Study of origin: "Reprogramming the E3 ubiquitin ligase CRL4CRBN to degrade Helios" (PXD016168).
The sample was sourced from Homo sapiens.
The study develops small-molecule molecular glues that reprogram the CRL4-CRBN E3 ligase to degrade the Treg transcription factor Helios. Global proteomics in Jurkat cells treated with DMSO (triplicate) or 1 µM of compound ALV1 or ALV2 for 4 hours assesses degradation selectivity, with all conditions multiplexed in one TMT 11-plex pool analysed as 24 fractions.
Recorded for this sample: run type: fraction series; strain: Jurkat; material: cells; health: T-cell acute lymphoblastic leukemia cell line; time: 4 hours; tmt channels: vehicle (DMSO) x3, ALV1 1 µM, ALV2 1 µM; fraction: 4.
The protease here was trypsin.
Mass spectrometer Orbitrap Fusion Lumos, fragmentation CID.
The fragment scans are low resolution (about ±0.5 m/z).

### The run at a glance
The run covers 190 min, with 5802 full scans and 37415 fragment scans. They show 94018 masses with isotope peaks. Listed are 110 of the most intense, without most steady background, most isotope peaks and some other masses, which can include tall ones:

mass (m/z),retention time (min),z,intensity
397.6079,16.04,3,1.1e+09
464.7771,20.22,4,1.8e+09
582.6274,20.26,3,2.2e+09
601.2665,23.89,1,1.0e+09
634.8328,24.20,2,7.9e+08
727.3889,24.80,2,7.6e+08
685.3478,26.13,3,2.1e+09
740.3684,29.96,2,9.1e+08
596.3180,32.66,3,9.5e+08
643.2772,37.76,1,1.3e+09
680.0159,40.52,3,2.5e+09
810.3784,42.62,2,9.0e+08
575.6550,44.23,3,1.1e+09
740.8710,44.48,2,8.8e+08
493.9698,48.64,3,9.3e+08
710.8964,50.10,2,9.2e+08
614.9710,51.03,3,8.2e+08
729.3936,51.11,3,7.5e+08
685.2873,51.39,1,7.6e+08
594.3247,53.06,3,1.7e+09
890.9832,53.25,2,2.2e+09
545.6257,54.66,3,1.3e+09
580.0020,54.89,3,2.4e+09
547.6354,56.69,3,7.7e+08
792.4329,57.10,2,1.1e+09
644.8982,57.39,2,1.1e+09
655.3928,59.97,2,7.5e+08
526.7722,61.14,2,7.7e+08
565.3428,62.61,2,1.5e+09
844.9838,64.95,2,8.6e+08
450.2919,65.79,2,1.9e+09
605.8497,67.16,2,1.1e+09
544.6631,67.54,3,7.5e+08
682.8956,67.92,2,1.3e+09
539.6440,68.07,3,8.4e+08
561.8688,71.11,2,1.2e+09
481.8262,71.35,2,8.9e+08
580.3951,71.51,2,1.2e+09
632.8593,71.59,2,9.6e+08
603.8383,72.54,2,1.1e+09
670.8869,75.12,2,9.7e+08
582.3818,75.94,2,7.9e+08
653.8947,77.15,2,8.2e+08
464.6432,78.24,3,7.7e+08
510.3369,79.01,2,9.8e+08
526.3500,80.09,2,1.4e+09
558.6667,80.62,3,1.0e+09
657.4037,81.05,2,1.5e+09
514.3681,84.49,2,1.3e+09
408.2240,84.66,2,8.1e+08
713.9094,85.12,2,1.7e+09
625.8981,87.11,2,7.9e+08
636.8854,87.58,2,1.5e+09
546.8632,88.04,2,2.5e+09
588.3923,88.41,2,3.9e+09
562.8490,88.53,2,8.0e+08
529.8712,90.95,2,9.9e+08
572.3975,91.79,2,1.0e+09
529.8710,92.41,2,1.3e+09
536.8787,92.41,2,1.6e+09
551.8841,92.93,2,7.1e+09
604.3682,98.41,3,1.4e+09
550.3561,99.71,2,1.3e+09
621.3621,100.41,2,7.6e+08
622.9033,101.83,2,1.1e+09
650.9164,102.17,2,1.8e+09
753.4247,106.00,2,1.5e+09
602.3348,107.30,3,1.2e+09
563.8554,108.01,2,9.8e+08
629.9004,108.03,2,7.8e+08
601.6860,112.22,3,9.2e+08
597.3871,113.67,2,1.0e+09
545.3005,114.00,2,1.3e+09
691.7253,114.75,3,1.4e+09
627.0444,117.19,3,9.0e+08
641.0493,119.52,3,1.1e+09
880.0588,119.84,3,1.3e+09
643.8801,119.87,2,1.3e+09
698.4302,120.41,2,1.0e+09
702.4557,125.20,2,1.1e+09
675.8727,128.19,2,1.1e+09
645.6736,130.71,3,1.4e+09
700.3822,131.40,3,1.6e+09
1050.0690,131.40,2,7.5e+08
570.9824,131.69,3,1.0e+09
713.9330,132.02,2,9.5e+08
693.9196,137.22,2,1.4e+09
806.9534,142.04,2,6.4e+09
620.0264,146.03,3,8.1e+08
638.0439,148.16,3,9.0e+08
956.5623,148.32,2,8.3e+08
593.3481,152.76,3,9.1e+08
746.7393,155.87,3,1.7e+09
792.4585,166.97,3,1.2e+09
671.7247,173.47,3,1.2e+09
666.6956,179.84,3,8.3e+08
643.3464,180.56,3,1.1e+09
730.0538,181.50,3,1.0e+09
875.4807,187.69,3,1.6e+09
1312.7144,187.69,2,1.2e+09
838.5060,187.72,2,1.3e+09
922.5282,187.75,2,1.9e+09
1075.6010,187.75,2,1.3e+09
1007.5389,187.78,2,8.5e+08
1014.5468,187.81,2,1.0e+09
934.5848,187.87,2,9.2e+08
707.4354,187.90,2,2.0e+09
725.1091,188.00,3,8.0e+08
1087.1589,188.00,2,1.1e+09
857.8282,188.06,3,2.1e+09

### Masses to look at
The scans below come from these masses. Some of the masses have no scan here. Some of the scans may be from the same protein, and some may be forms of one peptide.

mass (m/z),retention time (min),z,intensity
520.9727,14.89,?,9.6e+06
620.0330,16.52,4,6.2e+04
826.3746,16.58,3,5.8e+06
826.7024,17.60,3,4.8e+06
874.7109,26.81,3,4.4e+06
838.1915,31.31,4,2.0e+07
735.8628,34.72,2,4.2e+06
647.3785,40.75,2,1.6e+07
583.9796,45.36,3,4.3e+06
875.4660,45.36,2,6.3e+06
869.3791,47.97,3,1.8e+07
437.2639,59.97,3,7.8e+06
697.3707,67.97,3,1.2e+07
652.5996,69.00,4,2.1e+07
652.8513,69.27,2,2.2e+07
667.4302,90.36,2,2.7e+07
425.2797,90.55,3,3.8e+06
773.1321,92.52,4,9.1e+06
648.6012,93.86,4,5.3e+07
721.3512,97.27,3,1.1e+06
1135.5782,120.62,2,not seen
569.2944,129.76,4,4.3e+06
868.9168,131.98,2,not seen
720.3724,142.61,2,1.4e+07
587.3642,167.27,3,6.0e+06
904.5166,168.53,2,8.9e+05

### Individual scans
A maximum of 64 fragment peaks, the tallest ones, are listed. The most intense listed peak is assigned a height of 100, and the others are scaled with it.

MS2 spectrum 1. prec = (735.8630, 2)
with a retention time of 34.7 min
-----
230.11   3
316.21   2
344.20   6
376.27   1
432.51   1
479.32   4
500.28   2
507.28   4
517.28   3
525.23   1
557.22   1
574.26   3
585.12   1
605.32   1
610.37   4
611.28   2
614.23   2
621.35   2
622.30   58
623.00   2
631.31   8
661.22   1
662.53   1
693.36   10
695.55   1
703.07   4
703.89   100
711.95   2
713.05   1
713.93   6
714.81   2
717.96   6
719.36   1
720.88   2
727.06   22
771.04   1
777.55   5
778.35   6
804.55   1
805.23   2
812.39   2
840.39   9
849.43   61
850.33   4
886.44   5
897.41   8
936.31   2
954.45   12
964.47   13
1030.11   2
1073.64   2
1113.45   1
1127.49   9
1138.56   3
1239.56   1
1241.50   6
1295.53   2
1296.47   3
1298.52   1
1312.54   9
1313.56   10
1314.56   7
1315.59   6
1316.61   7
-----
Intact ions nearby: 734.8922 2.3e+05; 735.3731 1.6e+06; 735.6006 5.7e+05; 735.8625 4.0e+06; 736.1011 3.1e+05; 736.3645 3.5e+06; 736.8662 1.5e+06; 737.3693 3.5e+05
Fragment annotation:
| m/z | ion |
|---|---|
| 344.20 | b1+ |
| 479.32 | a2+ |
| 507.28 | b2+ |
| 517.28 | y5+ |
| 574.26 | y6+ |
| 605.32 | b3-NH3+ |
| 622.30 | b3+ |
| 631.31 | y7+ |
| 693.36 | b4+ |
| 727.06 | parent-H2O++ |
| 778.35 | y8+ |
| 840.39 | b5+ |
| 849.43 | y9+ |
| 850.33 | y9+ M+1 |
| 897.41 | b6+ |
| 954.45 | b7+ |
| 964.47 | y10+ |
| 1127.49 | y11+ |
| 1138.56 | b9+ |
| 1239.56 | b10+ |
| 1296.47 | b11+ |
Putative peptide: (tmt)-NYDAFGGPSTGR
Confidence: secure
From: DBIRD complex subunit ZNF326 (ZNF326, Q5BKZ1)

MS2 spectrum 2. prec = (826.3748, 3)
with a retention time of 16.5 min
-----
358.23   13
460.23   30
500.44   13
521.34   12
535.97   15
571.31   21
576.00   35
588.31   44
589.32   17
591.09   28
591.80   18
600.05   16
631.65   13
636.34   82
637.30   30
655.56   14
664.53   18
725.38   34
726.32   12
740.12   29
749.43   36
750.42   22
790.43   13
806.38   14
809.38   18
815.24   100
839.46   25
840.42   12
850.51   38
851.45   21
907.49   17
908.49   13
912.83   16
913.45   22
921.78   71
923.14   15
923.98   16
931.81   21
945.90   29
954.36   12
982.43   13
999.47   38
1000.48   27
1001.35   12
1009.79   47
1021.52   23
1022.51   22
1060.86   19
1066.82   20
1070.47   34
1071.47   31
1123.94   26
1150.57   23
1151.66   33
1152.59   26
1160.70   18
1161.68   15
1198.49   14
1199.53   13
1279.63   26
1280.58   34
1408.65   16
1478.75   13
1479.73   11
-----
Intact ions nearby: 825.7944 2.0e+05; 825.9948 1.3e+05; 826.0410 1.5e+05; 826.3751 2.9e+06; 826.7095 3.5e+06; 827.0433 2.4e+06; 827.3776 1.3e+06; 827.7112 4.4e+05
Fragment annotation:
| m/z | ion |
|---|---|
| 358.23 | b1+ |
| 460.23 | y4+ |
| 500.44 | y8++ |
| 521.34 | b2+ |
| 535.97 | y9++ |
| 571.31 | y5-NH3+ |
| 576.00 | b8++ |
| 588.31 | y5+ |
| 589.32 | y5+ M+1 |
| 600.05 | y10++ |
| 636.34 | b3+ |
| 637.30 | b3+ M+1 |
| 664.53 | y11++ |
| 725.38 | y6+ |
| 726.32 | y6+ M+1 |
| 740.12 | b11++ |
| 749.43 | b4+ |
| 750.42 | b4+ M+1 |
| 839.46 | y7+ |
| 840.42 | y7+ M+1 |
| 850.51 | b5+ |
| 851.45 | b5+ M+1 |
| 907.49 | b6+ |
| 921.78 | y16++ |
| 945.90 | b14++ |
| 982.43 | y8-NH3+ |
| 999.47 | y8+ |
| 1000.48 | y8+ M+1 |
| 1009.79 | b15++ |
| 1021.52 | b7+ |
| 1060.86 | y18++ |
| 1066.82 | b16++ |
| 1070.47 | y9+ |
| 1150.57 | b8+ |
| 1198.49 | y10+ |
| 1199.53 | y10+ M+1 |
| 1279.63 | b9+ |
| 1478.75 | b11+ |
| 1479.73 | b11+ M+1 |
Putative peptide: (tmt)-QYDLTGNEEQAC(cam)NHQNNGR
Confidence: secure
From: DnaJ homolog subfamily B member 14 (DNAJB14, Q8TBM8)

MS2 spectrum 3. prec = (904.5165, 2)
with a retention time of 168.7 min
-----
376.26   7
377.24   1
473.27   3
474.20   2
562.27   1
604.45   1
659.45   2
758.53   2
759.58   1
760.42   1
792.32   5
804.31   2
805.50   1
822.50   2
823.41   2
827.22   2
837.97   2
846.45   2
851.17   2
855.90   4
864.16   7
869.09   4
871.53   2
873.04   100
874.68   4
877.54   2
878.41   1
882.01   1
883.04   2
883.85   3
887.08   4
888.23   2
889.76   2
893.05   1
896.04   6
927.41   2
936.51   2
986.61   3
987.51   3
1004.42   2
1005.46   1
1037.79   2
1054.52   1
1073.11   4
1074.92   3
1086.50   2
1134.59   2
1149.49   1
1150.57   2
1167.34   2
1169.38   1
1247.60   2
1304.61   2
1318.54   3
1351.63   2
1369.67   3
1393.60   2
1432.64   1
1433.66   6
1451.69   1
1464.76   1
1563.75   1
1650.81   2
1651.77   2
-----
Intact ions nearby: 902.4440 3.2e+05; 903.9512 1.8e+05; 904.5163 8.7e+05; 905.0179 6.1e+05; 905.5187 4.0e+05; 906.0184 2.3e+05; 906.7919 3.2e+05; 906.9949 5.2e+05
Fragment annotation:
| m/z | ion |
|---|---|
| 376.26 | y1+ |
| 377.24 | y1+ M+1 |
| 473.27 | y2-H2O+ |
| 804.31 | y5-H2O+ |
| 822.50 | y5+ |
| 986.61 | b7+ |
Putative peptide: (tmt)-DISNTLIM(ox)LADK(tmt)
Confidence: secure
From: Metastasis-associated protein MTA3 (MTA3, Q9BTC8)

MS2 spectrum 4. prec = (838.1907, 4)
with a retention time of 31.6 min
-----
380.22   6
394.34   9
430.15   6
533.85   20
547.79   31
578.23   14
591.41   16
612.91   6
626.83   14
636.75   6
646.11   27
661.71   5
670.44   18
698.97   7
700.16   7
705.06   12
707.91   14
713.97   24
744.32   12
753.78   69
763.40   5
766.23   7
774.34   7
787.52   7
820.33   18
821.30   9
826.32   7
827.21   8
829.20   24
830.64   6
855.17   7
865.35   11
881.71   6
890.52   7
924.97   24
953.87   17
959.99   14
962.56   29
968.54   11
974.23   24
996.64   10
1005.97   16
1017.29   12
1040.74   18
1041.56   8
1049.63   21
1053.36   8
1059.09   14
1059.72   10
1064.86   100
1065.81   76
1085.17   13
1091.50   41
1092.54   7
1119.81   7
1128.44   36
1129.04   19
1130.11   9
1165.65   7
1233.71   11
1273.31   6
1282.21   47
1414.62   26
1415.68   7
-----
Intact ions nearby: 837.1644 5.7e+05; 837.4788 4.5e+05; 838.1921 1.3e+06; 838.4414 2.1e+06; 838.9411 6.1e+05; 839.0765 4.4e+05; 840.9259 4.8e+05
Fragment annotation:
| m/z | ion |
|---|---|
| 394.34 | b3++ |
| 430.15 | b2+ |
| 547.79 | b6++ |
| 578.23 | y6+ |
| 591.41 | b7++ |
| 626.83 | b8++ |
| 646.11 | b14+++ |
| 670.44 | b9++ |
| 698.97 | y14-H2O++ |
| 707.91 | y14++ |
| 713.97 | b10++ |
| 753.78 | b17+++ |
| 787.52 | b3+ |
| 829.20 | b19+++ |
| 855.17 | y25+++ |
| 865.35 | y9+ |
| 890.52 | b13++ |
| 924.97 | b22+++ |
| 962.56 | y18++ |
| 968.54 | b14++ |
| 974.23 | y26+++ |
| 996.64 | b25+++ |
| 1005.97 | y19++ |
| 1017.29 | b15++ or y27+++ |
| 1049.63 | y20++ |
| 1085.17 | y21++ |
| 1091.50 | y11+ |
| 1092.54 | y11+ M+1 |
| 1128.44 | y22++ |
| 1233.71 | y24++ |
| 1273.31 | y25-H2O++ |
| 1282.21 | y25++ |
| 1414.62 | y14+ |
| 1415.68 | y14+ M+1 |
Putative peptide: (tmt)-AEK(tmt)PPLSASSPQQRPPEPETGESAGTSR
Confidence: secure
From: TSC22 domain family protein 4 (TSC22D4, Q9Y3Q8)

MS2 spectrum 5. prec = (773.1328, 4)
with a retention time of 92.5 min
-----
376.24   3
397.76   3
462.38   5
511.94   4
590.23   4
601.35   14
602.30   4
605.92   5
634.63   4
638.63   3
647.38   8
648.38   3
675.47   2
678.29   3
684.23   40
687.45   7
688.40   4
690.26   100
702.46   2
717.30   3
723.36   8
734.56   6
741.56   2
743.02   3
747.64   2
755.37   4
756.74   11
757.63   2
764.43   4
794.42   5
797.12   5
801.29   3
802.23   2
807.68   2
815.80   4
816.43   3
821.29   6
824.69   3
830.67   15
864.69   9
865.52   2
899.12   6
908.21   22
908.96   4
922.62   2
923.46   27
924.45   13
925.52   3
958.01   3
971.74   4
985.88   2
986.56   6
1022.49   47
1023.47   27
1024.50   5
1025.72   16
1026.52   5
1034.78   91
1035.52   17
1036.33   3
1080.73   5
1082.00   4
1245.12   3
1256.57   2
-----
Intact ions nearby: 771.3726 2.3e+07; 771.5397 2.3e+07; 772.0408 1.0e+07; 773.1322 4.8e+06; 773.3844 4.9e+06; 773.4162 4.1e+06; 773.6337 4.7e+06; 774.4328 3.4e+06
Fragment annotation:
| m/z | ion |
|---|---|
| 376.24 | y1+ |
| 590.23 | b3+ |
| 601.35 | y3+ |
| 602.30 | y3+ M+1 |
| 647.38 | b4+ |
| 648.38 | b4+ M+1 |
| 690.26 | y17+++ |
| 702.46 | y4+ |
| 723.36 | y18+++ |
| 756.74 | y11++ |
| 794.42 | b5+ |
| 830.67 | b21+++ |
| 864.69 | y13++ |
| 908.21 | y14++ |
| 923.46 | b6+ |
| 924.45 | b6+ M+1 |
| 986.56 | y6+ |
| 1022.49 | b7+ |
| 1023.47 | b7+ M+1 |
| 1025.72 | y17-H2O++ |
| 1034.78 | y17++ |
| 1245.12 | b21++ |
Putative peptide: (tmt)-QTMGFEVPGVSSEEN(deam)GHSFHTPQK(tmt)
Confidence: probable
From: HBS1-like protein (HBS1L, Q9Y450)

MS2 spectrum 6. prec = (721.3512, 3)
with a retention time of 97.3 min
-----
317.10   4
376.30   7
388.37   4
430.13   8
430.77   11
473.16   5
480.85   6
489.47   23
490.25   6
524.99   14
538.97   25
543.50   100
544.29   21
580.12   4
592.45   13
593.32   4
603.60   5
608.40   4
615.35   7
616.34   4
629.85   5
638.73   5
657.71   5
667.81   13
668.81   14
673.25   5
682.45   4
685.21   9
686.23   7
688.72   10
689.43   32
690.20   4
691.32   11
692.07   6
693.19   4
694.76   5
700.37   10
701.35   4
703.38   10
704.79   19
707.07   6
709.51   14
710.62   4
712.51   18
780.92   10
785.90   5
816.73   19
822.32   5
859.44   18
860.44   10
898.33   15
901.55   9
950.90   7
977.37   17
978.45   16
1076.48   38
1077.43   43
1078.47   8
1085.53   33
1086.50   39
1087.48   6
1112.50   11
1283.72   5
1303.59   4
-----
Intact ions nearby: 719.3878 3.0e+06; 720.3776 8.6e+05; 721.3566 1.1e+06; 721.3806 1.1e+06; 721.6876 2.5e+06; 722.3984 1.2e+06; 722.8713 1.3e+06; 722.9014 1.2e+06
Fragment annotation:
| m/z | ion |
|---|---|
| 430.13 | y8++ |
| 538.97 | b7++ |
| 543.50 | y10++ |
| 615.35 | b3+ |
| 673.25 | y6-H2O+ |
| 691.32 | y6+ |
| 700.37 | b10++ |
| 859.44 | y8+ |
| 860.44 | y8+ M+1 |
| 977.37 | b6+ |
| 1076.48 | b7+ |
| 1085.53 | y10+ |
Putative peptide: (tmt)-AWQC(cam)SDVPEPAVC(cam)GISR as its M+1 isotope
Confidence: probable
From: N-acetyltransferase ESCO2 (ESCO2, Q56NI9)

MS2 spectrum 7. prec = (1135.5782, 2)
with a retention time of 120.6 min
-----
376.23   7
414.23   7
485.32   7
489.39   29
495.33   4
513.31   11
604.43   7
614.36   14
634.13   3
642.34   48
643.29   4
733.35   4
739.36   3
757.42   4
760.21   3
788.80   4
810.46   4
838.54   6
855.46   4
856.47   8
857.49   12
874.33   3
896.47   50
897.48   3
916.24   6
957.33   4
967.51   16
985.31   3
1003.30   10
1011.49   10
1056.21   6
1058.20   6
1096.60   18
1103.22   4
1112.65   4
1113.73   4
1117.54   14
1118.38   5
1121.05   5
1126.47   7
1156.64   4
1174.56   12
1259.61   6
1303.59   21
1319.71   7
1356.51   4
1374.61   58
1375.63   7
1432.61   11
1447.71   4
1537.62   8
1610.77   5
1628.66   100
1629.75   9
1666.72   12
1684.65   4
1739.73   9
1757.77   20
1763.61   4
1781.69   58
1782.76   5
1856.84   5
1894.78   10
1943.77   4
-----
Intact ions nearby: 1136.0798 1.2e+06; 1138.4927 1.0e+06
Fragment annotation:
| m/z | ion |
|---|---|
| 376.23 | y1+ |
| 414.23 | b2+ |
| 485.32 | a3+ |
| 489.39 | y2+ |
| 495.33 | b3-H2O+ |
| 513.31 | b3+ |
| 604.43 | y3+ |
| 614.36 | a4+ |
| 642.34 | b4+ |
| 643.29 | b4+ M+1 |
| 733.35 | y4+ |
| 739.36 | b5+ |
| 757.42 | y10-H2O++ |
| 810.46 | a6+ |
| 838.54 | b6+ |
| 896.47 | y5+ |
| 897.48 | y5+ M+1 |
| 967.51 | b7+ |
| 1011.49 | y6+ |
| 1096.60 | b8+ |
| 1126.47 | parent-H2O++ |
| 1156.64 | y7-H2O+ |
| 1174.56 | y7+ |
| 1259.61 | b9+ |
| 1303.59 | y8+ |
| 1356.51 | b10-H2O+ |
| 1374.61 | b10+ |
| 1375.63 | b10+ M+1 |
| 1432.61 | y9+ |
| 1537.62 | b11+ |
| 1610.77 | y11-H2O+ |
| 1628.66 | y11+ |
| 1629.75 | y11+ M+1 |
| 1666.72 | b12+ |
| 1739.73 | y12-H2O+ |
| 1757.77 | y12+ |
| 1763.61 | b13-H2O+ |
| 1781.69 | b13+ |
| 1782.76 | b13+ M+1 |
| 1856.84 | y13+ |
| 1894.78 | b14+ |
| 1943.77 | y14+ |
Putative peptide: (tmt)-PSVEPVEEYDYEDLK(tmt)
Confidence: secure
From: HBS1-like protein (HBS1L, Q9Y450)

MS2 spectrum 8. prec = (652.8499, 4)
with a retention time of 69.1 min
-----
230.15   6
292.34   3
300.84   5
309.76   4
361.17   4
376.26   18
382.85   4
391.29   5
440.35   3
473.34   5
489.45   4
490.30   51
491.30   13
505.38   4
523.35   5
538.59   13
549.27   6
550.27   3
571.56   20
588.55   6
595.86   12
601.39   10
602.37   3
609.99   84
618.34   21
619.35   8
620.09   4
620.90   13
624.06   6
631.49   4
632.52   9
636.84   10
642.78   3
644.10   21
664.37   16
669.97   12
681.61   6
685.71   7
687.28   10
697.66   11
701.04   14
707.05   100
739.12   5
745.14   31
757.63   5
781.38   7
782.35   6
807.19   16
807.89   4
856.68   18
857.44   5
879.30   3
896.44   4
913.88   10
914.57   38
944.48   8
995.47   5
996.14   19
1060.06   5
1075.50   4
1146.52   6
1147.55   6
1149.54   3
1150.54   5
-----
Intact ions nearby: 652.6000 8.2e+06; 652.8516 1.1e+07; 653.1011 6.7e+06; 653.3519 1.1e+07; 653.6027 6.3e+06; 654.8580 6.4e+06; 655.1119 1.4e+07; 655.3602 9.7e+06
Fragment annotation:
| m/z | ion |
|---|---|
| 309.76 | y3++ |
| 376.26 | y1+ |
| 391.29 | y4++ |
| 473.34 | y2-NH3+ |
| 490.30 | y2+ |
| 491.30 | y2+ M+1 |
| 538.59 | b13+++ |
| 549.27 | b3+ |
| 550.27 | b3+ M+1 |
| 571.56 | b14+++ |
| 601.39 | y3-NH3+ |
| 602.37 | y3-NH3+ M+1 |
| 609.99 | b15+++ |
| 618.34 | y3+ |
| 619.35 | y3+ M+1 |
| 687.28 | y16+++ |
| 701.04 | b11++ |
| 707.05 | b17+++ |
| 745.14 | b18+++ |
| 757.63 | b12++ |
| 781.38 | y4+ |
| 807.19 | b13++ |
| 856.68 | b14++ |
| 896.44 | y5+ |
| 913.88 | b15++ |
Putative peptide: (tmt)-M(ox)GDFGSIHRPGIVVDYQNK(tmt) as its M+1 isotope
Confidence: secure
From: DBIRD complex subunit ZNF326 (ZNF326, Q5BKZ1)

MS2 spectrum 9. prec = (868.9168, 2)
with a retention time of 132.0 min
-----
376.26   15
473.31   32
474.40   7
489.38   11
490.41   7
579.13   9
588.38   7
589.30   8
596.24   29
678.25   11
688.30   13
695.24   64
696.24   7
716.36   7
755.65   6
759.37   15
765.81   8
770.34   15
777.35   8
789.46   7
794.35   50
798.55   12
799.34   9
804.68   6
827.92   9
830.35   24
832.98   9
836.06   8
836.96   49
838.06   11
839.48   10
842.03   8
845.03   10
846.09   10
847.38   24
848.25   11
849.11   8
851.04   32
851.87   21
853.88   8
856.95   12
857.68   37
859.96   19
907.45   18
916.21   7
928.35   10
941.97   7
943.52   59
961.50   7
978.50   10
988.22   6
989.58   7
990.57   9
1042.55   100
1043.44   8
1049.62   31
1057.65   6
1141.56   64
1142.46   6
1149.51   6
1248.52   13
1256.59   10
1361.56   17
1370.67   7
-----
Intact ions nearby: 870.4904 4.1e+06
Fragment annotation:
| m/z | ion |
|---|---|
| 579.13 | y6-NH3+ |
| 596.24 | y6+ |
| 678.25 | y7-NH3+ |
| 688.30 | b4+ |
| 695.24 | y7+ |
| 696.24 | y7+ M+1 |
| 759.37 | b5+ |
| 777.35 | y8-NH3+ |
| 794.35 | y8+ |
| 830.35 | b6+ |
| 859.96 | parent-H2O++ |
| 907.45 | y9+ |
| 943.52 | b7+ |
| 961.50 | y10-NH3+ |
| 978.50 | y10+ |
| 1042.55 | b8+ |
| 1043.44 | b8+ M+1 |
| 1049.62 | y11+ |
| 1141.56 | b9+ |
| 1142.46 | b9+ M+1 |
| 1256.59 | b10+ |
| 1370.67 | b11+ |
Putative peptide: (tmt)-DDDIAALVVDNGSGM(ox)
Confidence: secure
From: Actin, cytoplasmic 1 (ACTB, P60709)

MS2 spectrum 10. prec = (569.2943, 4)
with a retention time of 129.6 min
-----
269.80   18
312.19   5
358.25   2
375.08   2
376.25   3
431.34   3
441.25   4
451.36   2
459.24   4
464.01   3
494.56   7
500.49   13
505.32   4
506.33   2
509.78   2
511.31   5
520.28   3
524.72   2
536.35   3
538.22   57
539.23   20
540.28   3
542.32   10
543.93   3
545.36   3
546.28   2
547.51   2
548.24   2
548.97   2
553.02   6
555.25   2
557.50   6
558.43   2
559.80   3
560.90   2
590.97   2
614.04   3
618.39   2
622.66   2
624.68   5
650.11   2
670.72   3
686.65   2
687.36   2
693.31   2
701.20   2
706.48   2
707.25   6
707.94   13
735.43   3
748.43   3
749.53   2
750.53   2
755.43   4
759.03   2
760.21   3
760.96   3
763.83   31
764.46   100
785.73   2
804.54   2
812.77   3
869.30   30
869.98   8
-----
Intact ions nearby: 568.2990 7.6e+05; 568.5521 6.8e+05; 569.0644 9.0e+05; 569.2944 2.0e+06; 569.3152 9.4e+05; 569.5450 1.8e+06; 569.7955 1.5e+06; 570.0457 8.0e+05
Fragment annotation:
| m/z | ion |
|---|---|
| 269.80 | y4++ |
| 312.19 | y2+ |
| 441.25 | y3+ |
| 520.28 | y4-H2O+ |
| 538.22 | y4+ |
| 539.23 | y4+ M+1 |
| 545.36 | b2+ |
| 687.36 | b3-H2O+ |
| 748.43 | y6+ |
| 749.53 | y6+ M+1 |
| 763.83 | b10++ |
| 869.30 | b12++ |
Putative peptide: (tmt)-WEC(cam)TELIHDIPLPEHR
Confidence: secure
From: Sentrin-specific protease 5 (SENP5, Q96HI0)

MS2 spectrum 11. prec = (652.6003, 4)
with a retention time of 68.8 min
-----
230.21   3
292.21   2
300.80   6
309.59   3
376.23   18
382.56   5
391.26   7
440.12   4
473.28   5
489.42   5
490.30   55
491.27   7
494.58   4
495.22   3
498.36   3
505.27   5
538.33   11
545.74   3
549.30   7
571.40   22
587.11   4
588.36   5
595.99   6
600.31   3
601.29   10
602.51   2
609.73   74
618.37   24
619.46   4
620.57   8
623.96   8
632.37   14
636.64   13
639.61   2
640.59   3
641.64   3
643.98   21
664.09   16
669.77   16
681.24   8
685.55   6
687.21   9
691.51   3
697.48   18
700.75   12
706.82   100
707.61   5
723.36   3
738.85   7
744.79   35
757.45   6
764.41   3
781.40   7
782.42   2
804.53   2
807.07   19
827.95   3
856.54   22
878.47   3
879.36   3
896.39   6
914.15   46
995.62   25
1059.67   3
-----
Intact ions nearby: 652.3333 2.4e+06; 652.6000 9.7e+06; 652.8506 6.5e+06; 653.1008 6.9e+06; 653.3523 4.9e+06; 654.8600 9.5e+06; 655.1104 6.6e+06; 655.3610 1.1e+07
Fragment annotation:
| m/z | ion |
|---|---|
| 376.23 | y1+ |
| 391.26 | y4++ |
| 473.28 | y2-NH3+ |
| 490.30 | y2+ |
| 491.27 | y2+ M+1 |
| 538.33 | b13+++ |
| 545.74 | b8++ |
| 549.30 | b3+ |
| 571.40 | b14+++ |
| 600.31 | y3-H2O+ |
| 601.29 | y3-NH3+ |
| 609.73 | b15+++ |
| 618.37 | y3+ |
| 619.46 | y3+ M+1 |
| 664.09 | b16+++ or b10-NH3++ |
| 687.21 | y16+++ |
| 700.75 | b11++ |
| 706.82 | b17+++ |
| 744.79 | b18+++ or y18+++ |
| 757.45 | b12++ |
| 764.41 | y4-NH3+ |
| 781.40 | y4+ |
| 782.42 | y4+ M+1 |
| 807.07 | b13++ |
| 827.95 | y12++ |
| 856.54 | b14++ |
| 878.47 | y5-H2O+ |
| 896.39 | y5+ |
| 914.15 | b15++ |
| 995.62 | y6+ or b16++ |
| 1059.67 | b17++ |
Putative peptide: (tmt)-M(ox)GDFGSIHRPGIVVDYQNK(tmt)
Confidence: secure
From: DBIRD complex subunit ZNF326 (ZNF326, Q5BKZ1)

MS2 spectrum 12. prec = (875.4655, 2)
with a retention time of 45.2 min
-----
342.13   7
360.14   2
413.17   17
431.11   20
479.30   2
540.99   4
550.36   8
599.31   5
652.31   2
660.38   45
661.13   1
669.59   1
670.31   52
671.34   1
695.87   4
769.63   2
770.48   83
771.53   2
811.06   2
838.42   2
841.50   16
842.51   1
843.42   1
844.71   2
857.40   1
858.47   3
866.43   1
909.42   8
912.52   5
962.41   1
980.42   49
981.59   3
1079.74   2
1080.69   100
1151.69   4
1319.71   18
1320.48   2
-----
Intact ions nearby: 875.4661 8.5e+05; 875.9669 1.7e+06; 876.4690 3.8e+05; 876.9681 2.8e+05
Fragment annotation:
| m/z | ion |
|---|---|
| 342.13 | b3-H2O+ |
| 360.14 | b3+ |
| 413.17 | b4-H2O+ |
| 431.11 | b4+ |
| 540.99 | y9++ |
| 599.31 | b6+ |
| 652.31 | b7-H2O+ |
| 660.38 | y12++ |
| 670.31 | b7+ |
| 671.34 | b7+ M+1 |
| 695.87 | y13++ |
| 770.48 | y5+ |
| 771.53 | y5+ M+1 |
| 811.06 | y15++ |
| 838.42 | b9+ |
| 841.50 | y6+ |
| 842.51 | y6+ M+1 |
| 909.42 | b10+ |
| 912.52 | y7+ |
| 962.41 | b11-H2O+ |
| 980.42 | b11+ |
| 981.59 | b11+ M+1 |
| 1080.69 | y9+ |
| 1151.69 | y10+ |
| 1319.71 | y12+ |
Putative peptide: (ac)-SETAPAAPAAAPPAEK(tmt)
Confidence: secure
From: Histone H1.2 (H1-2, P16403)

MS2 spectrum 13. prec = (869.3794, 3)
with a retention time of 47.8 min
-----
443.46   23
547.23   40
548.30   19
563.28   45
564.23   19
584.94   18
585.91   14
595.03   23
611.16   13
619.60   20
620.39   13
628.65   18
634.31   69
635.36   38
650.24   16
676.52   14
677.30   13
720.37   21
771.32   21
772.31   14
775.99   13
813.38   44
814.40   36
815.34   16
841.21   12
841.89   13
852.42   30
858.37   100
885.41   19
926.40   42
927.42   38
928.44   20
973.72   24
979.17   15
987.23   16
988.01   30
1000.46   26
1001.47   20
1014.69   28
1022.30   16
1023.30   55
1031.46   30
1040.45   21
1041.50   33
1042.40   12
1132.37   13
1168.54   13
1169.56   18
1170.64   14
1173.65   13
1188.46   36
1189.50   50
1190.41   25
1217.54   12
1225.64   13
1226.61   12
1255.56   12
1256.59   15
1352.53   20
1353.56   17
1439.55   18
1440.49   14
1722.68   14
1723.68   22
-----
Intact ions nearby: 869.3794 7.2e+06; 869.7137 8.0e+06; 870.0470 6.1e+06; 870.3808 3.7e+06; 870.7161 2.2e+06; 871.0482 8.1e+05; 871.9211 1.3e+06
Fragment annotation:
| m/z | ion |
|---|---|
| 443.46 | y10++ |
| 547.23 | y7+ |
| 548.30 | y7+ M+1 |
| 563.28 | b3+ |
| 564.23 | b3+ M+1 |
| 584.94 | b8++ |
| 595.03 | y13++ |
| 634.31 | y8+ |
| 635.36 | y8+ M+1 |
| 650.24 | b4+ |
| 676.52 | y14++ |
| 771.32 | y9+ |
| 813.38 | b5+ |
| 841.21 | y17++ |
| 852.42 | b13-H2O++ |
| 885.41 | y10+ |
| 926.40 | b6+ |
| 979.17 | y19++ |
| 987.23 | b15++ |
| 1000.46 | y11+ |
| 1001.47 | y11+ M+1 |
| 1040.45 | b7+ |
| 1168.54 | b8+ |
| 1188.46 | y13+ |
| 1255.56 | b9+ |
Putative peptide: (tmt)-SMDSYLNQSYGMDNHSGGGGGSR
Confidence: secure
From: DBIRD complex subunit ZNF326 (ZNF326, Q5BKZ1)

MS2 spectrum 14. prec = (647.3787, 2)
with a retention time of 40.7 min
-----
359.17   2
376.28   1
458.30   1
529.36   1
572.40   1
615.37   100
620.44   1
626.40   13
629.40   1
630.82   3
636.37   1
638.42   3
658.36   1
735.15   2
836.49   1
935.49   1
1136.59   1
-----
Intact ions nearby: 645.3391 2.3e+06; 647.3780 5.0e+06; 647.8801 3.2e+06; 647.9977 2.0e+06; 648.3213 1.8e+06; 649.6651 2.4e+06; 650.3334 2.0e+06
Fragment annotation:
| m/z | ion |
|---|---|
| 376.28 | y1+ |
| 458.30 | b2+ |
| 529.36 | b3+ |
| 636.37 | y3+ |
| 638.42 | parent-H2O++ |
| 658.36 | b4+ |
Putative peptide: (tmt)-EVAEM(ox)LK(tmt)
Confidence: probable
From: RNA exonuclease 4 (REXO4, Q9GZR2)

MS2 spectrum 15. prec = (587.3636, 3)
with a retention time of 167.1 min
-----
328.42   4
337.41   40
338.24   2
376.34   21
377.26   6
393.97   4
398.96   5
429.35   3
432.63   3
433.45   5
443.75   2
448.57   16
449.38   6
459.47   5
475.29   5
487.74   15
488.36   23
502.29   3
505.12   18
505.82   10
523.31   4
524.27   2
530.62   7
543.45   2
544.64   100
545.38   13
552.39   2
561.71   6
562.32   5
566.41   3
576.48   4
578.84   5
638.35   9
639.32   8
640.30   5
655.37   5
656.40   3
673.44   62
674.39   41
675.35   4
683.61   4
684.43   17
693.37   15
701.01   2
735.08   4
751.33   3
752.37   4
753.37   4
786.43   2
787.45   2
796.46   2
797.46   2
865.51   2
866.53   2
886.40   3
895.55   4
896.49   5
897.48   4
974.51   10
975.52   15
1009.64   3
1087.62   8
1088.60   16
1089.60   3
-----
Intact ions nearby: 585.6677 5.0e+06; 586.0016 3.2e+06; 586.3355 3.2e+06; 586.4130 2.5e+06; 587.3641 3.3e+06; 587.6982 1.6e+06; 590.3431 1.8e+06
Fragment annotation:
| m/z | ion |
|---|---|
| 337.41 | y4++ |
| 376.34 | y1+ |
| 377.26 | y1+ M+1 |
| 475.29 | y2+ |
| 487.74 | y7++ or b8++ |
| 544.64 | b9++ |
| 576.48 | y3+ |
| 673.44 | y4+ |
| 693.37 | b12++ |
| 974.51 | b8+ or y7+ |
| 1087.62 | b9+ |
Putative peptide: (tmt)-TGVSIVMGIPTVK(tmt)
Confidence: secure
From: Alpha-1,3-mannosyl-glycoprotein 4-beta-N-acetylglucosaminyltransferase A (MGAT4A, Q9UM21)

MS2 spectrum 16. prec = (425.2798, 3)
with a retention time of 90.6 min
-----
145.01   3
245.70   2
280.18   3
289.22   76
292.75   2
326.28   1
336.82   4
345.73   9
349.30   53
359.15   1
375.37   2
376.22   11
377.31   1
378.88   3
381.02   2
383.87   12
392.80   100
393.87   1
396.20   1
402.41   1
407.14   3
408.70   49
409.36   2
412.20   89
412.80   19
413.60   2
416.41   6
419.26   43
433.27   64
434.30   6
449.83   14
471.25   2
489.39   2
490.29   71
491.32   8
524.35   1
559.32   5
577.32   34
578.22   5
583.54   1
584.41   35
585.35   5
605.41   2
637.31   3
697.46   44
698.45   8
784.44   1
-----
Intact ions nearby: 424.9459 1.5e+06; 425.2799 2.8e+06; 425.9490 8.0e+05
Fragment annotation:
| m/z | ion |
|---|---|
| 245.70 | y3++ |
| 280.18 | y4-H2O++ |
| 289.22 | y4++ |
| 292.75 | b4++ |
| 336.82 | y5-H2O++ |
| 345.73 | y5++ |
| 349.30 | b5++ |
| 376.22 | y1+ |
| 377.31 | y1+ M+1 |
| 383.87 | b6-H2O++ |
| 392.80 | b6++ |
| 412.20 | b7-H2O++ |
| 419.26 | parent-H2O+++ |
| 433.27 | y2+ |
| 434.30 | y2+ M+1 |
| 449.83 | b8++ |
| 471.25 | b3+ |
| 490.29 | y3+ |
| 491.32 | y3+ M+1 |
| 559.32 | y4-H2O+ |
| 577.32 | y4+ |
| 578.22 | y4+ M+1 |
| 584.41 | b4+ |
| 585.35 | b4+ M+1 |
| 697.46 | b5+ |
| 698.45 | b5+ M+1 |
Putative peptide: (tmt)-VAALISGGK(tmt)
Confidence: secure
From: Diphthine--ammonia ligase (DPH6, Q7L8W6)

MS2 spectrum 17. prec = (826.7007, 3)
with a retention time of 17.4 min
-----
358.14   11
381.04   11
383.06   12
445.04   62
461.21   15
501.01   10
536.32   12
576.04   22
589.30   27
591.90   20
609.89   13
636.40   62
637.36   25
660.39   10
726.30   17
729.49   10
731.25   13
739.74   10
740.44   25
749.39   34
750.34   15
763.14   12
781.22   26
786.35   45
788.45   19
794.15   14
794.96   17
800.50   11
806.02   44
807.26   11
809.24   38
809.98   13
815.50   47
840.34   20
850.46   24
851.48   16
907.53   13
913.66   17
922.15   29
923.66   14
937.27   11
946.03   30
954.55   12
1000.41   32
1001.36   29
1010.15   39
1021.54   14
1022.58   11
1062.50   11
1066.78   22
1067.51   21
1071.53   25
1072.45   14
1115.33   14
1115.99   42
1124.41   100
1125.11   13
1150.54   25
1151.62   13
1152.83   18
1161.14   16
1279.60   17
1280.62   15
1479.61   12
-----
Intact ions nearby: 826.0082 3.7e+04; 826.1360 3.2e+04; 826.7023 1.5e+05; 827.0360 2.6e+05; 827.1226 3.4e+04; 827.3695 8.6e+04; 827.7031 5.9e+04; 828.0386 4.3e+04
Against scan 2, the neutral mass is about 0.98 Da heavier. The peaks in common include that scan's b5+, b6+, b7+, b8+, b9+, b16++, y9++ and y16++.
Fragment annotation:
| m/z | ion |
|---|---|
| 358.14 | b1+ or y9+++ |
| 461.21 | y4+ |
| 536.32 | y9++ |
| 589.30 | y5+ |
| 636.40 | b3+ |
| 637.36 | b3+ M+1 |
| 726.30 | y6+ |
| 729.49 | y12++ |
| 749.39 | b4+ |
| 750.34 | b4+ M+1 |
| 786.35 | y13++ |
| 806.02 | y14-H2O++ |
| 840.34 | y7+ |
| 850.46 | b5+ |
| 851.48 | b5+ M+1 |
| 907.53 | b6+ |
| 922.15 | y16++ |
| 1000.41 | y8+ |
| 1021.54 | b7+ |
| 1022.58 | b7+ M+1 |
| 1066.78 | b16++ |
| 1071.53 | y9+ |
| 1072.45 | y9+ M+1 |
| 1124.41 | b17++ |
| 1150.54 | b8+ |
| 1151.62 | b8+ M+1 |
| 1152.83 | b18++ |
| 1279.60 | b9+ |
| 1280.62 | b9+ M+1 |
Putative peptide: (tmt)-QYDLTGNEEQAC(cam)NHQNN(deam)GR
Confidence: probable
Not ruled out: (tmt)-QYDLTGNEEQAC(cam)NHQN(deam)NGR - outside chance
Too few site-determining ions to place the modification firmly.
From: DnaJ homolog subfamily B member 14 (DNAJB14, Q8TBM8)

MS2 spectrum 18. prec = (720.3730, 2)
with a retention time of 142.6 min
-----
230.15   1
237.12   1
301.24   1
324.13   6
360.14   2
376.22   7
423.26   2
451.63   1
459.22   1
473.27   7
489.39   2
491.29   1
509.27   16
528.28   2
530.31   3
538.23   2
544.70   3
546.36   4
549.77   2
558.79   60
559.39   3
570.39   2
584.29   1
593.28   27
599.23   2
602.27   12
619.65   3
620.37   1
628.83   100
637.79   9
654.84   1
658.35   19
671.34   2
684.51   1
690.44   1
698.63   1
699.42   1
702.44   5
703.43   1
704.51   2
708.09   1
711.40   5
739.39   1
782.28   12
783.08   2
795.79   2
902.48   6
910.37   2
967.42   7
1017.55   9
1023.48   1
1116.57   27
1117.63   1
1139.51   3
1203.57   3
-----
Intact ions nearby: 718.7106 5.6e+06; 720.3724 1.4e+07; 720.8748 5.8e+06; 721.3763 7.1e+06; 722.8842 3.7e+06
Fragment annotation:
| m/z | ion |
|---|---|
| 237.12 | y2+ |
| 324.13 | y3+ |
| 530.31 | b3+ |
| 538.23 | y5+ |
| 658.35 | b4+ |
| 711.40 | parent-H2O++ |
| 782.28 | y7+ |
| 783.08 | y7+ M+1 |
| 902.48 | b6+ |
| 910.37 | y8+ |
| 1017.55 | b7+ |
| 1116.57 | b8+ |
| 1117.63 | b8+ M+1 |
| 1139.51 | y10+ |
| 1203.57 | b9+ |
Putative peptide: (tmt)-ATQQPFDVSAF
Confidence: secure
From: Cytochrome b-c1 complex subunit 2, mitochondrial (UQCRC2, P22695)

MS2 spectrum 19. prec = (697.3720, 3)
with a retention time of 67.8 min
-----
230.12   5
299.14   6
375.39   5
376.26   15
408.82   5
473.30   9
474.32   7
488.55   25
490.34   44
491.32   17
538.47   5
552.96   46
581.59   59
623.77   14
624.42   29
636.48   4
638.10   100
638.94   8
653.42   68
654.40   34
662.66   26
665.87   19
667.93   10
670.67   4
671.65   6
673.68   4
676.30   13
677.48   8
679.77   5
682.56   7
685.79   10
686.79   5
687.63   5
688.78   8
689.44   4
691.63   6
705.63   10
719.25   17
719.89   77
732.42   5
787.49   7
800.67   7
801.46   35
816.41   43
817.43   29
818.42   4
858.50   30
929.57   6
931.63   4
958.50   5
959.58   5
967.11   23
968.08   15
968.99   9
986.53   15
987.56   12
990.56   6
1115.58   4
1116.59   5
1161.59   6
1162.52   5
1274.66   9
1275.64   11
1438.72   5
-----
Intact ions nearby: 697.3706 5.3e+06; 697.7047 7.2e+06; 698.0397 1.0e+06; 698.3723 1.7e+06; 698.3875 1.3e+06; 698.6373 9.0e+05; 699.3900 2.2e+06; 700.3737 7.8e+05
Fragment annotation:
| m/z | ion |
|---|---|
| 375.39 | b4++ |
| 376.26 | y1+ |
| 408.82 | y4++ |
| 473.30 | y2-NH3+ |
| 488.55 | b6++ |
| 490.34 | y2+ |
| 491.32 | y2+ M+1 |
| 552.96 | b7++ |
| 581.59 | b8++ |
| 638.10 | b9++ |
| 653.42 | y3+ |
| 654.40 | y3+ M+1 |
| 671.65 | y9++ |
| 719.25 | b10++ |
| 732.42 | b4-NH3+ |
| 816.41 | y4+ |
| 817.43 | y4+ M+1 |
| 929.57 | y5+ |
| 958.50 | b6-NH3+ |
| 986.53 | y6+ |
| 1115.58 | y7+ |
| 1161.59 | b8+ |
| 1162.52 | b8+ M+1 |
| 1274.66 | b9+ |
Putative peptide: (tmt)-REFSPEEGLYYNK(tmt)
Confidence: secure
From: Erythroid differentiation-related factor 1 (EDRF1, Q3B7T1)

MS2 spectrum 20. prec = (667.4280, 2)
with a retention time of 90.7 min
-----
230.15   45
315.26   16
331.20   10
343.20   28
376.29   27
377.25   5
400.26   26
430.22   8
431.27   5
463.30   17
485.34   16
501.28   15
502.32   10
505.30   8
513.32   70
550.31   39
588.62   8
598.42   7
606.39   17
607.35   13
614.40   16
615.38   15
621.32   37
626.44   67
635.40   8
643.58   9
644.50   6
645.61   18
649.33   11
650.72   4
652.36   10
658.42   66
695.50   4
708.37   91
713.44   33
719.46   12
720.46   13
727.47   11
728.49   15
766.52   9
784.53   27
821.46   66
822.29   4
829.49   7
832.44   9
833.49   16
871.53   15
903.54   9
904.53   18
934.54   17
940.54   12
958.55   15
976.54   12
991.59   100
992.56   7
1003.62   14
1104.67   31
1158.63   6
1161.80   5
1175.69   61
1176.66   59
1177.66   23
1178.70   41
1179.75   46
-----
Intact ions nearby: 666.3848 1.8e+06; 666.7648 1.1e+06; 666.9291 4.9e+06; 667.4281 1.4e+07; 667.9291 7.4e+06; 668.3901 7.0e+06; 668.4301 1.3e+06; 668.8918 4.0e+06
Fragment annotation:
| m/z | ion |
|---|---|
| 315.26 | a1+ |
| 343.20 | b1+ |
| 376.29 | y1+ |
| 377.25 | y1+ M+1 |
| 400.26 | b2+ |
| 463.30 | y2+ |
| 485.34 | a3+ |
| 513.32 | b3+ |
| 550.31 | y3+ |
| 598.42 | a4+ |
| 621.32 | y4+ |
| 626.44 | b4+ |
| 658.42 | parent-H2O++ |
| 695.50 | b5-H2O+ |
| 708.37 | y5+ |
| 713.44 | b5+ |
| 766.52 | b6-H2O+ |
| 784.53 | b6+ |
| 821.46 | y6+ |
| 822.29 | y6+ M+1 |
| 871.53 | b7+ |
| 934.54 | y7+ |
| 940.54 | b8-H2O+ |
| 958.55 | b8+ |
| 991.59 | y8+ |
| 992.56 | y8+ M+1 |
Putative peptide: (tmt)-IGLLSASSK(tmt)
Confidence: secure
From: N-acetyltransferase ESCO2 (ESCO2, Q56NI9)

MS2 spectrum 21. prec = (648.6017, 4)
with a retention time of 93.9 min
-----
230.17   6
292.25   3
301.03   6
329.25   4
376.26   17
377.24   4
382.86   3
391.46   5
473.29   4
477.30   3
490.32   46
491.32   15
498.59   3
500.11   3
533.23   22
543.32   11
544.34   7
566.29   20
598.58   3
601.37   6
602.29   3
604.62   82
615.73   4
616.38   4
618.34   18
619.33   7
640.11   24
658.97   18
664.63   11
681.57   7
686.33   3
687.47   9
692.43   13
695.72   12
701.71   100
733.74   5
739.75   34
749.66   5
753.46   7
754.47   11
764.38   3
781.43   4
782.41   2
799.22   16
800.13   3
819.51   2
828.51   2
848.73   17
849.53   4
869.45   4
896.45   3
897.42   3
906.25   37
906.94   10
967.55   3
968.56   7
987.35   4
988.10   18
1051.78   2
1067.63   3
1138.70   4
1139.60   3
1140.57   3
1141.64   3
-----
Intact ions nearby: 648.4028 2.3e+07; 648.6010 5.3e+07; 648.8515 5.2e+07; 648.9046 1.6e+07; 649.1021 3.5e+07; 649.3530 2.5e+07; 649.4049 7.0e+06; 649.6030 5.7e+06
Against scan 11, the neutral mass is about 15.99 Da lighter. Shared peaks include that scan's y1+, y2+, y3+, y4+, y5+ and y16+++. Shifted by that mass, divided by the ion's charge: scan 11's b3+ to 533.23, b13++ to 799.22, b14++ to 848.73, b14+++ to 566.29, b15++ to 906.25.
Fragment annotation:
| m/z | ion |
|---|---|
| 376.26 | y1+ |
| 377.24 | y1+ M+1 |
| 473.29 | y2-NH3+ |
| 490.32 | y2+ |
| 491.32 | y2+ M+1 |
| 533.23 | b3+ |
| 566.29 | b14+++ |
| 601.37 | y3-NH3+ |
| 604.62 | b15+++ or y8++ |
| 618.34 | y3+ |
| 619.33 | y3+ M+1 |
| 658.97 | b16+++ |
| 664.63 | b10++ |
| 687.47 | y16+++ |
| 701.71 | b17+++ |
| 739.75 | b18+++ |
| 764.38 | y4-NH3+ |
| 781.43 | y4+ |
| 782.41 | y4+ M+1 |
| 799.22 | b13++ |
| 848.73 | b14++ |
| 896.45 | y5+ |
| 906.25 | b15++ |
Putative peptide: (tmt)-MGDFGSIHRPGIVVDYQNK(tmt)
Confidence: secure
From: DBIRD complex subunit ZNF326 (ZNF326, Q5BKZ1)

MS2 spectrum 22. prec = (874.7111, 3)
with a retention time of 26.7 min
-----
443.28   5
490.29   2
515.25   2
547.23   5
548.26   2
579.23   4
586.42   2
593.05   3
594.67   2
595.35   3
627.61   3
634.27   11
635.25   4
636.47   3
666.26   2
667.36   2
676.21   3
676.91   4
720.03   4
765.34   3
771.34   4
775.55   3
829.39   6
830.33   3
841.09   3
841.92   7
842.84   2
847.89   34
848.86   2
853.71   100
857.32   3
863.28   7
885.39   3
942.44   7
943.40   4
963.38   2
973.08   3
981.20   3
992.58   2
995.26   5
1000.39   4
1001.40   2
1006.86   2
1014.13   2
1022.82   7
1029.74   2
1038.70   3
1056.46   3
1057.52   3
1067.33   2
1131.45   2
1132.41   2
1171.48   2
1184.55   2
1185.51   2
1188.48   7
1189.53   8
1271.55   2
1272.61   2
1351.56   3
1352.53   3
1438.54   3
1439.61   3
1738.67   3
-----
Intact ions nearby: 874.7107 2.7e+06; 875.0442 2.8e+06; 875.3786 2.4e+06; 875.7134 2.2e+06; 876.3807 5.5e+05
Relative to scan 13, the neutral mass is about 16.00 Da heavier. Shared peaks include that scan's y8+, y9+, y10+, y10++, y11+, y13+, y13++ and y14++. Moved by the same mass: that scan's b3+ to 579.23, b4+ to 666.26, b5+ to 829.39, b6+ to 942.44, b7+ to 1056.46.
Fragment annotation:
| m/z | ion |
|---|---|
| 443.28 | y10++ |
| 490.29 | y6+ |
| 547.23 | y7+ |
| 548.26 | y7+ M+1 |
| 579.23 | b3+ |
| 594.67 | y13++ |
| 634.27 | y8+ |
| 635.25 | y8+ M+1 |
| 666.26 | b4+ |
| 676.21 | y14++ |
| 771.34 | y9+ |
| 829.39 | b5+ |
| 830.33 | b5+ M+1 |
| 885.39 | y10+ |
| 942.44 | b6+ |
| 943.40 | b6+ M+1 |
| 1000.39 | y11+ |
| 1001.40 | y11+ M+1 |
| 1056.46 | b7+ |
| 1131.45 | y12+ |
| 1184.55 | b8+ |
| 1188.48 | y13+ |
| 1271.55 | b9+ |
| 1272.61 | b9+ M+1 |
| 1351.56 | y14+ |
| 1352.53 | y14+ M+1 |
| 1438.54 | y15+ |
| 1439.61 | y15+ M+1 |
Putative peptide: (tmt)-SM(ox)DSYLNQSYGMDNHSGGGGGSR
Confidence: secure
From: DBIRD complex subunit ZNF326 (ZNF326, Q5BKZ1)

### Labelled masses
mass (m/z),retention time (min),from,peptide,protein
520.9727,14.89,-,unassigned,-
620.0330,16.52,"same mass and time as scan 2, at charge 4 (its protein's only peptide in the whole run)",(tmt)-QYDLTGNEEQAC(cam)NHQNNGR,DNAJB14 (rests on one peptide)
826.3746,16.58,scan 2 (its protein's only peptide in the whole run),(tmt)-QYDLTGNEEQAC(cam)NHQNNGR,DNAJB14 (rests on one peptide)
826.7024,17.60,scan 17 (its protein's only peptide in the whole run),(tmt)-QYDLTGNEEQAC(cam)NHQNN(deam)GR (site uncertain),DNAJB14 (rests on one peptide)
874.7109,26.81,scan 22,(tmt)-SM(ox)DSYLNQSYGMDNHSGGGGGSR,ZNF326
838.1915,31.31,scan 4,(tmt)-AEK(tmt)PPLSASSPQQRPPEPETGESAGTSR,TSC22D4
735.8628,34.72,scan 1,(tmt)-NYDAFGGPSTGR,ZNF326
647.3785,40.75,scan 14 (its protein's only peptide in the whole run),(tmt)-EVAEM(ox)LK(tmt),REXO4 (rests on one peptide)
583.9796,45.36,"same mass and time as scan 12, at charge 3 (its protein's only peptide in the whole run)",(ac)-SETAPAAPAAAPPAEK(tmt),H1-2 (rests on one peptide)
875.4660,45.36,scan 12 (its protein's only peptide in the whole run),(ac)-SETAPAAPAAAPPAEK(tmt),H1-2 (rests on one peptide)
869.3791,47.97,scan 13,(tmt)-SMDSYLNQSYGMDNHSGGGGGSR,ZNF326
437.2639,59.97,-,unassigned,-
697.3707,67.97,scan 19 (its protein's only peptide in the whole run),(tmt)-REFSPEEGLYYNK(tmt),EDRF1 (rests on one peptide)
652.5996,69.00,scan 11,(tmt)-M(ox)GDFGSIHRPGIVVDYQNK(tmt),ZNF326
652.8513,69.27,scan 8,(tmt)-M(ox)GDFGSIHRPGIVVDYQNK(tmt) as its M+1 isotope,ZNF326
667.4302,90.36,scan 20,(tmt)-IGLLSASSK(tmt),ESCO2
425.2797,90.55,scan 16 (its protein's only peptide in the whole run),(tmt)-VAALISGGK(tmt),DPH6 (rests on one peptide)
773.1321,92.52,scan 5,(tmt)-QTMGFEVPGVSSEEN(deam)GHSFHTPQK(tmt),HBS1L
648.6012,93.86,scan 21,(tmt)-MGDFGSIHRPGIVVDYQNK(tmt),ZNF326
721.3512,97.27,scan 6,(tmt)-AWQC(cam)SDVPEPAVC(cam)GISR as its M+1 isotope,ESCO2
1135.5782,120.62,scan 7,(tmt)-PSVEPVEEYDYEDLK(tmt),HBS1L
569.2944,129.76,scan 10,(tmt)-WEC(cam)TELIHDIPLPEHR,SENP5
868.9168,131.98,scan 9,(tmt)-DDDIAALVVDNGSGM(ox),ACTB
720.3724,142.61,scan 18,(tmt)-ATQQPFDVSAF,UQCRC2
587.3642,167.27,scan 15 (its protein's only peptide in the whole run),(tmt)-TGVSIVMGIPTVK(tmt),MGAT4A (rests on one peptide)
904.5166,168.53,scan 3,(tmt)-DISNTLIM(ox)LADK(tmt),MTA3

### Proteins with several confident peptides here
- Scans 1, 8, 11, 13, 21 and 22: 3 peptides of DBIRD complex subunit ZNF326 (ZNF326, Q5BKZ1). These scans cover residues 48-70, 189-200 and 207-225 of its 582 residues.
- Scans 5 and 7: 2 peptides of HBS1-like protein (HBS1L, Q9Y450). These scans cover residues 48-62 and 172-195 of its 684 residues.
- Scans 6 and 20: 2 peptides of N-acetyltransferase ESCO2 (ESCO2, Q56NI9). These scans cover residues 272-280 and 521-537 of its 601 residues.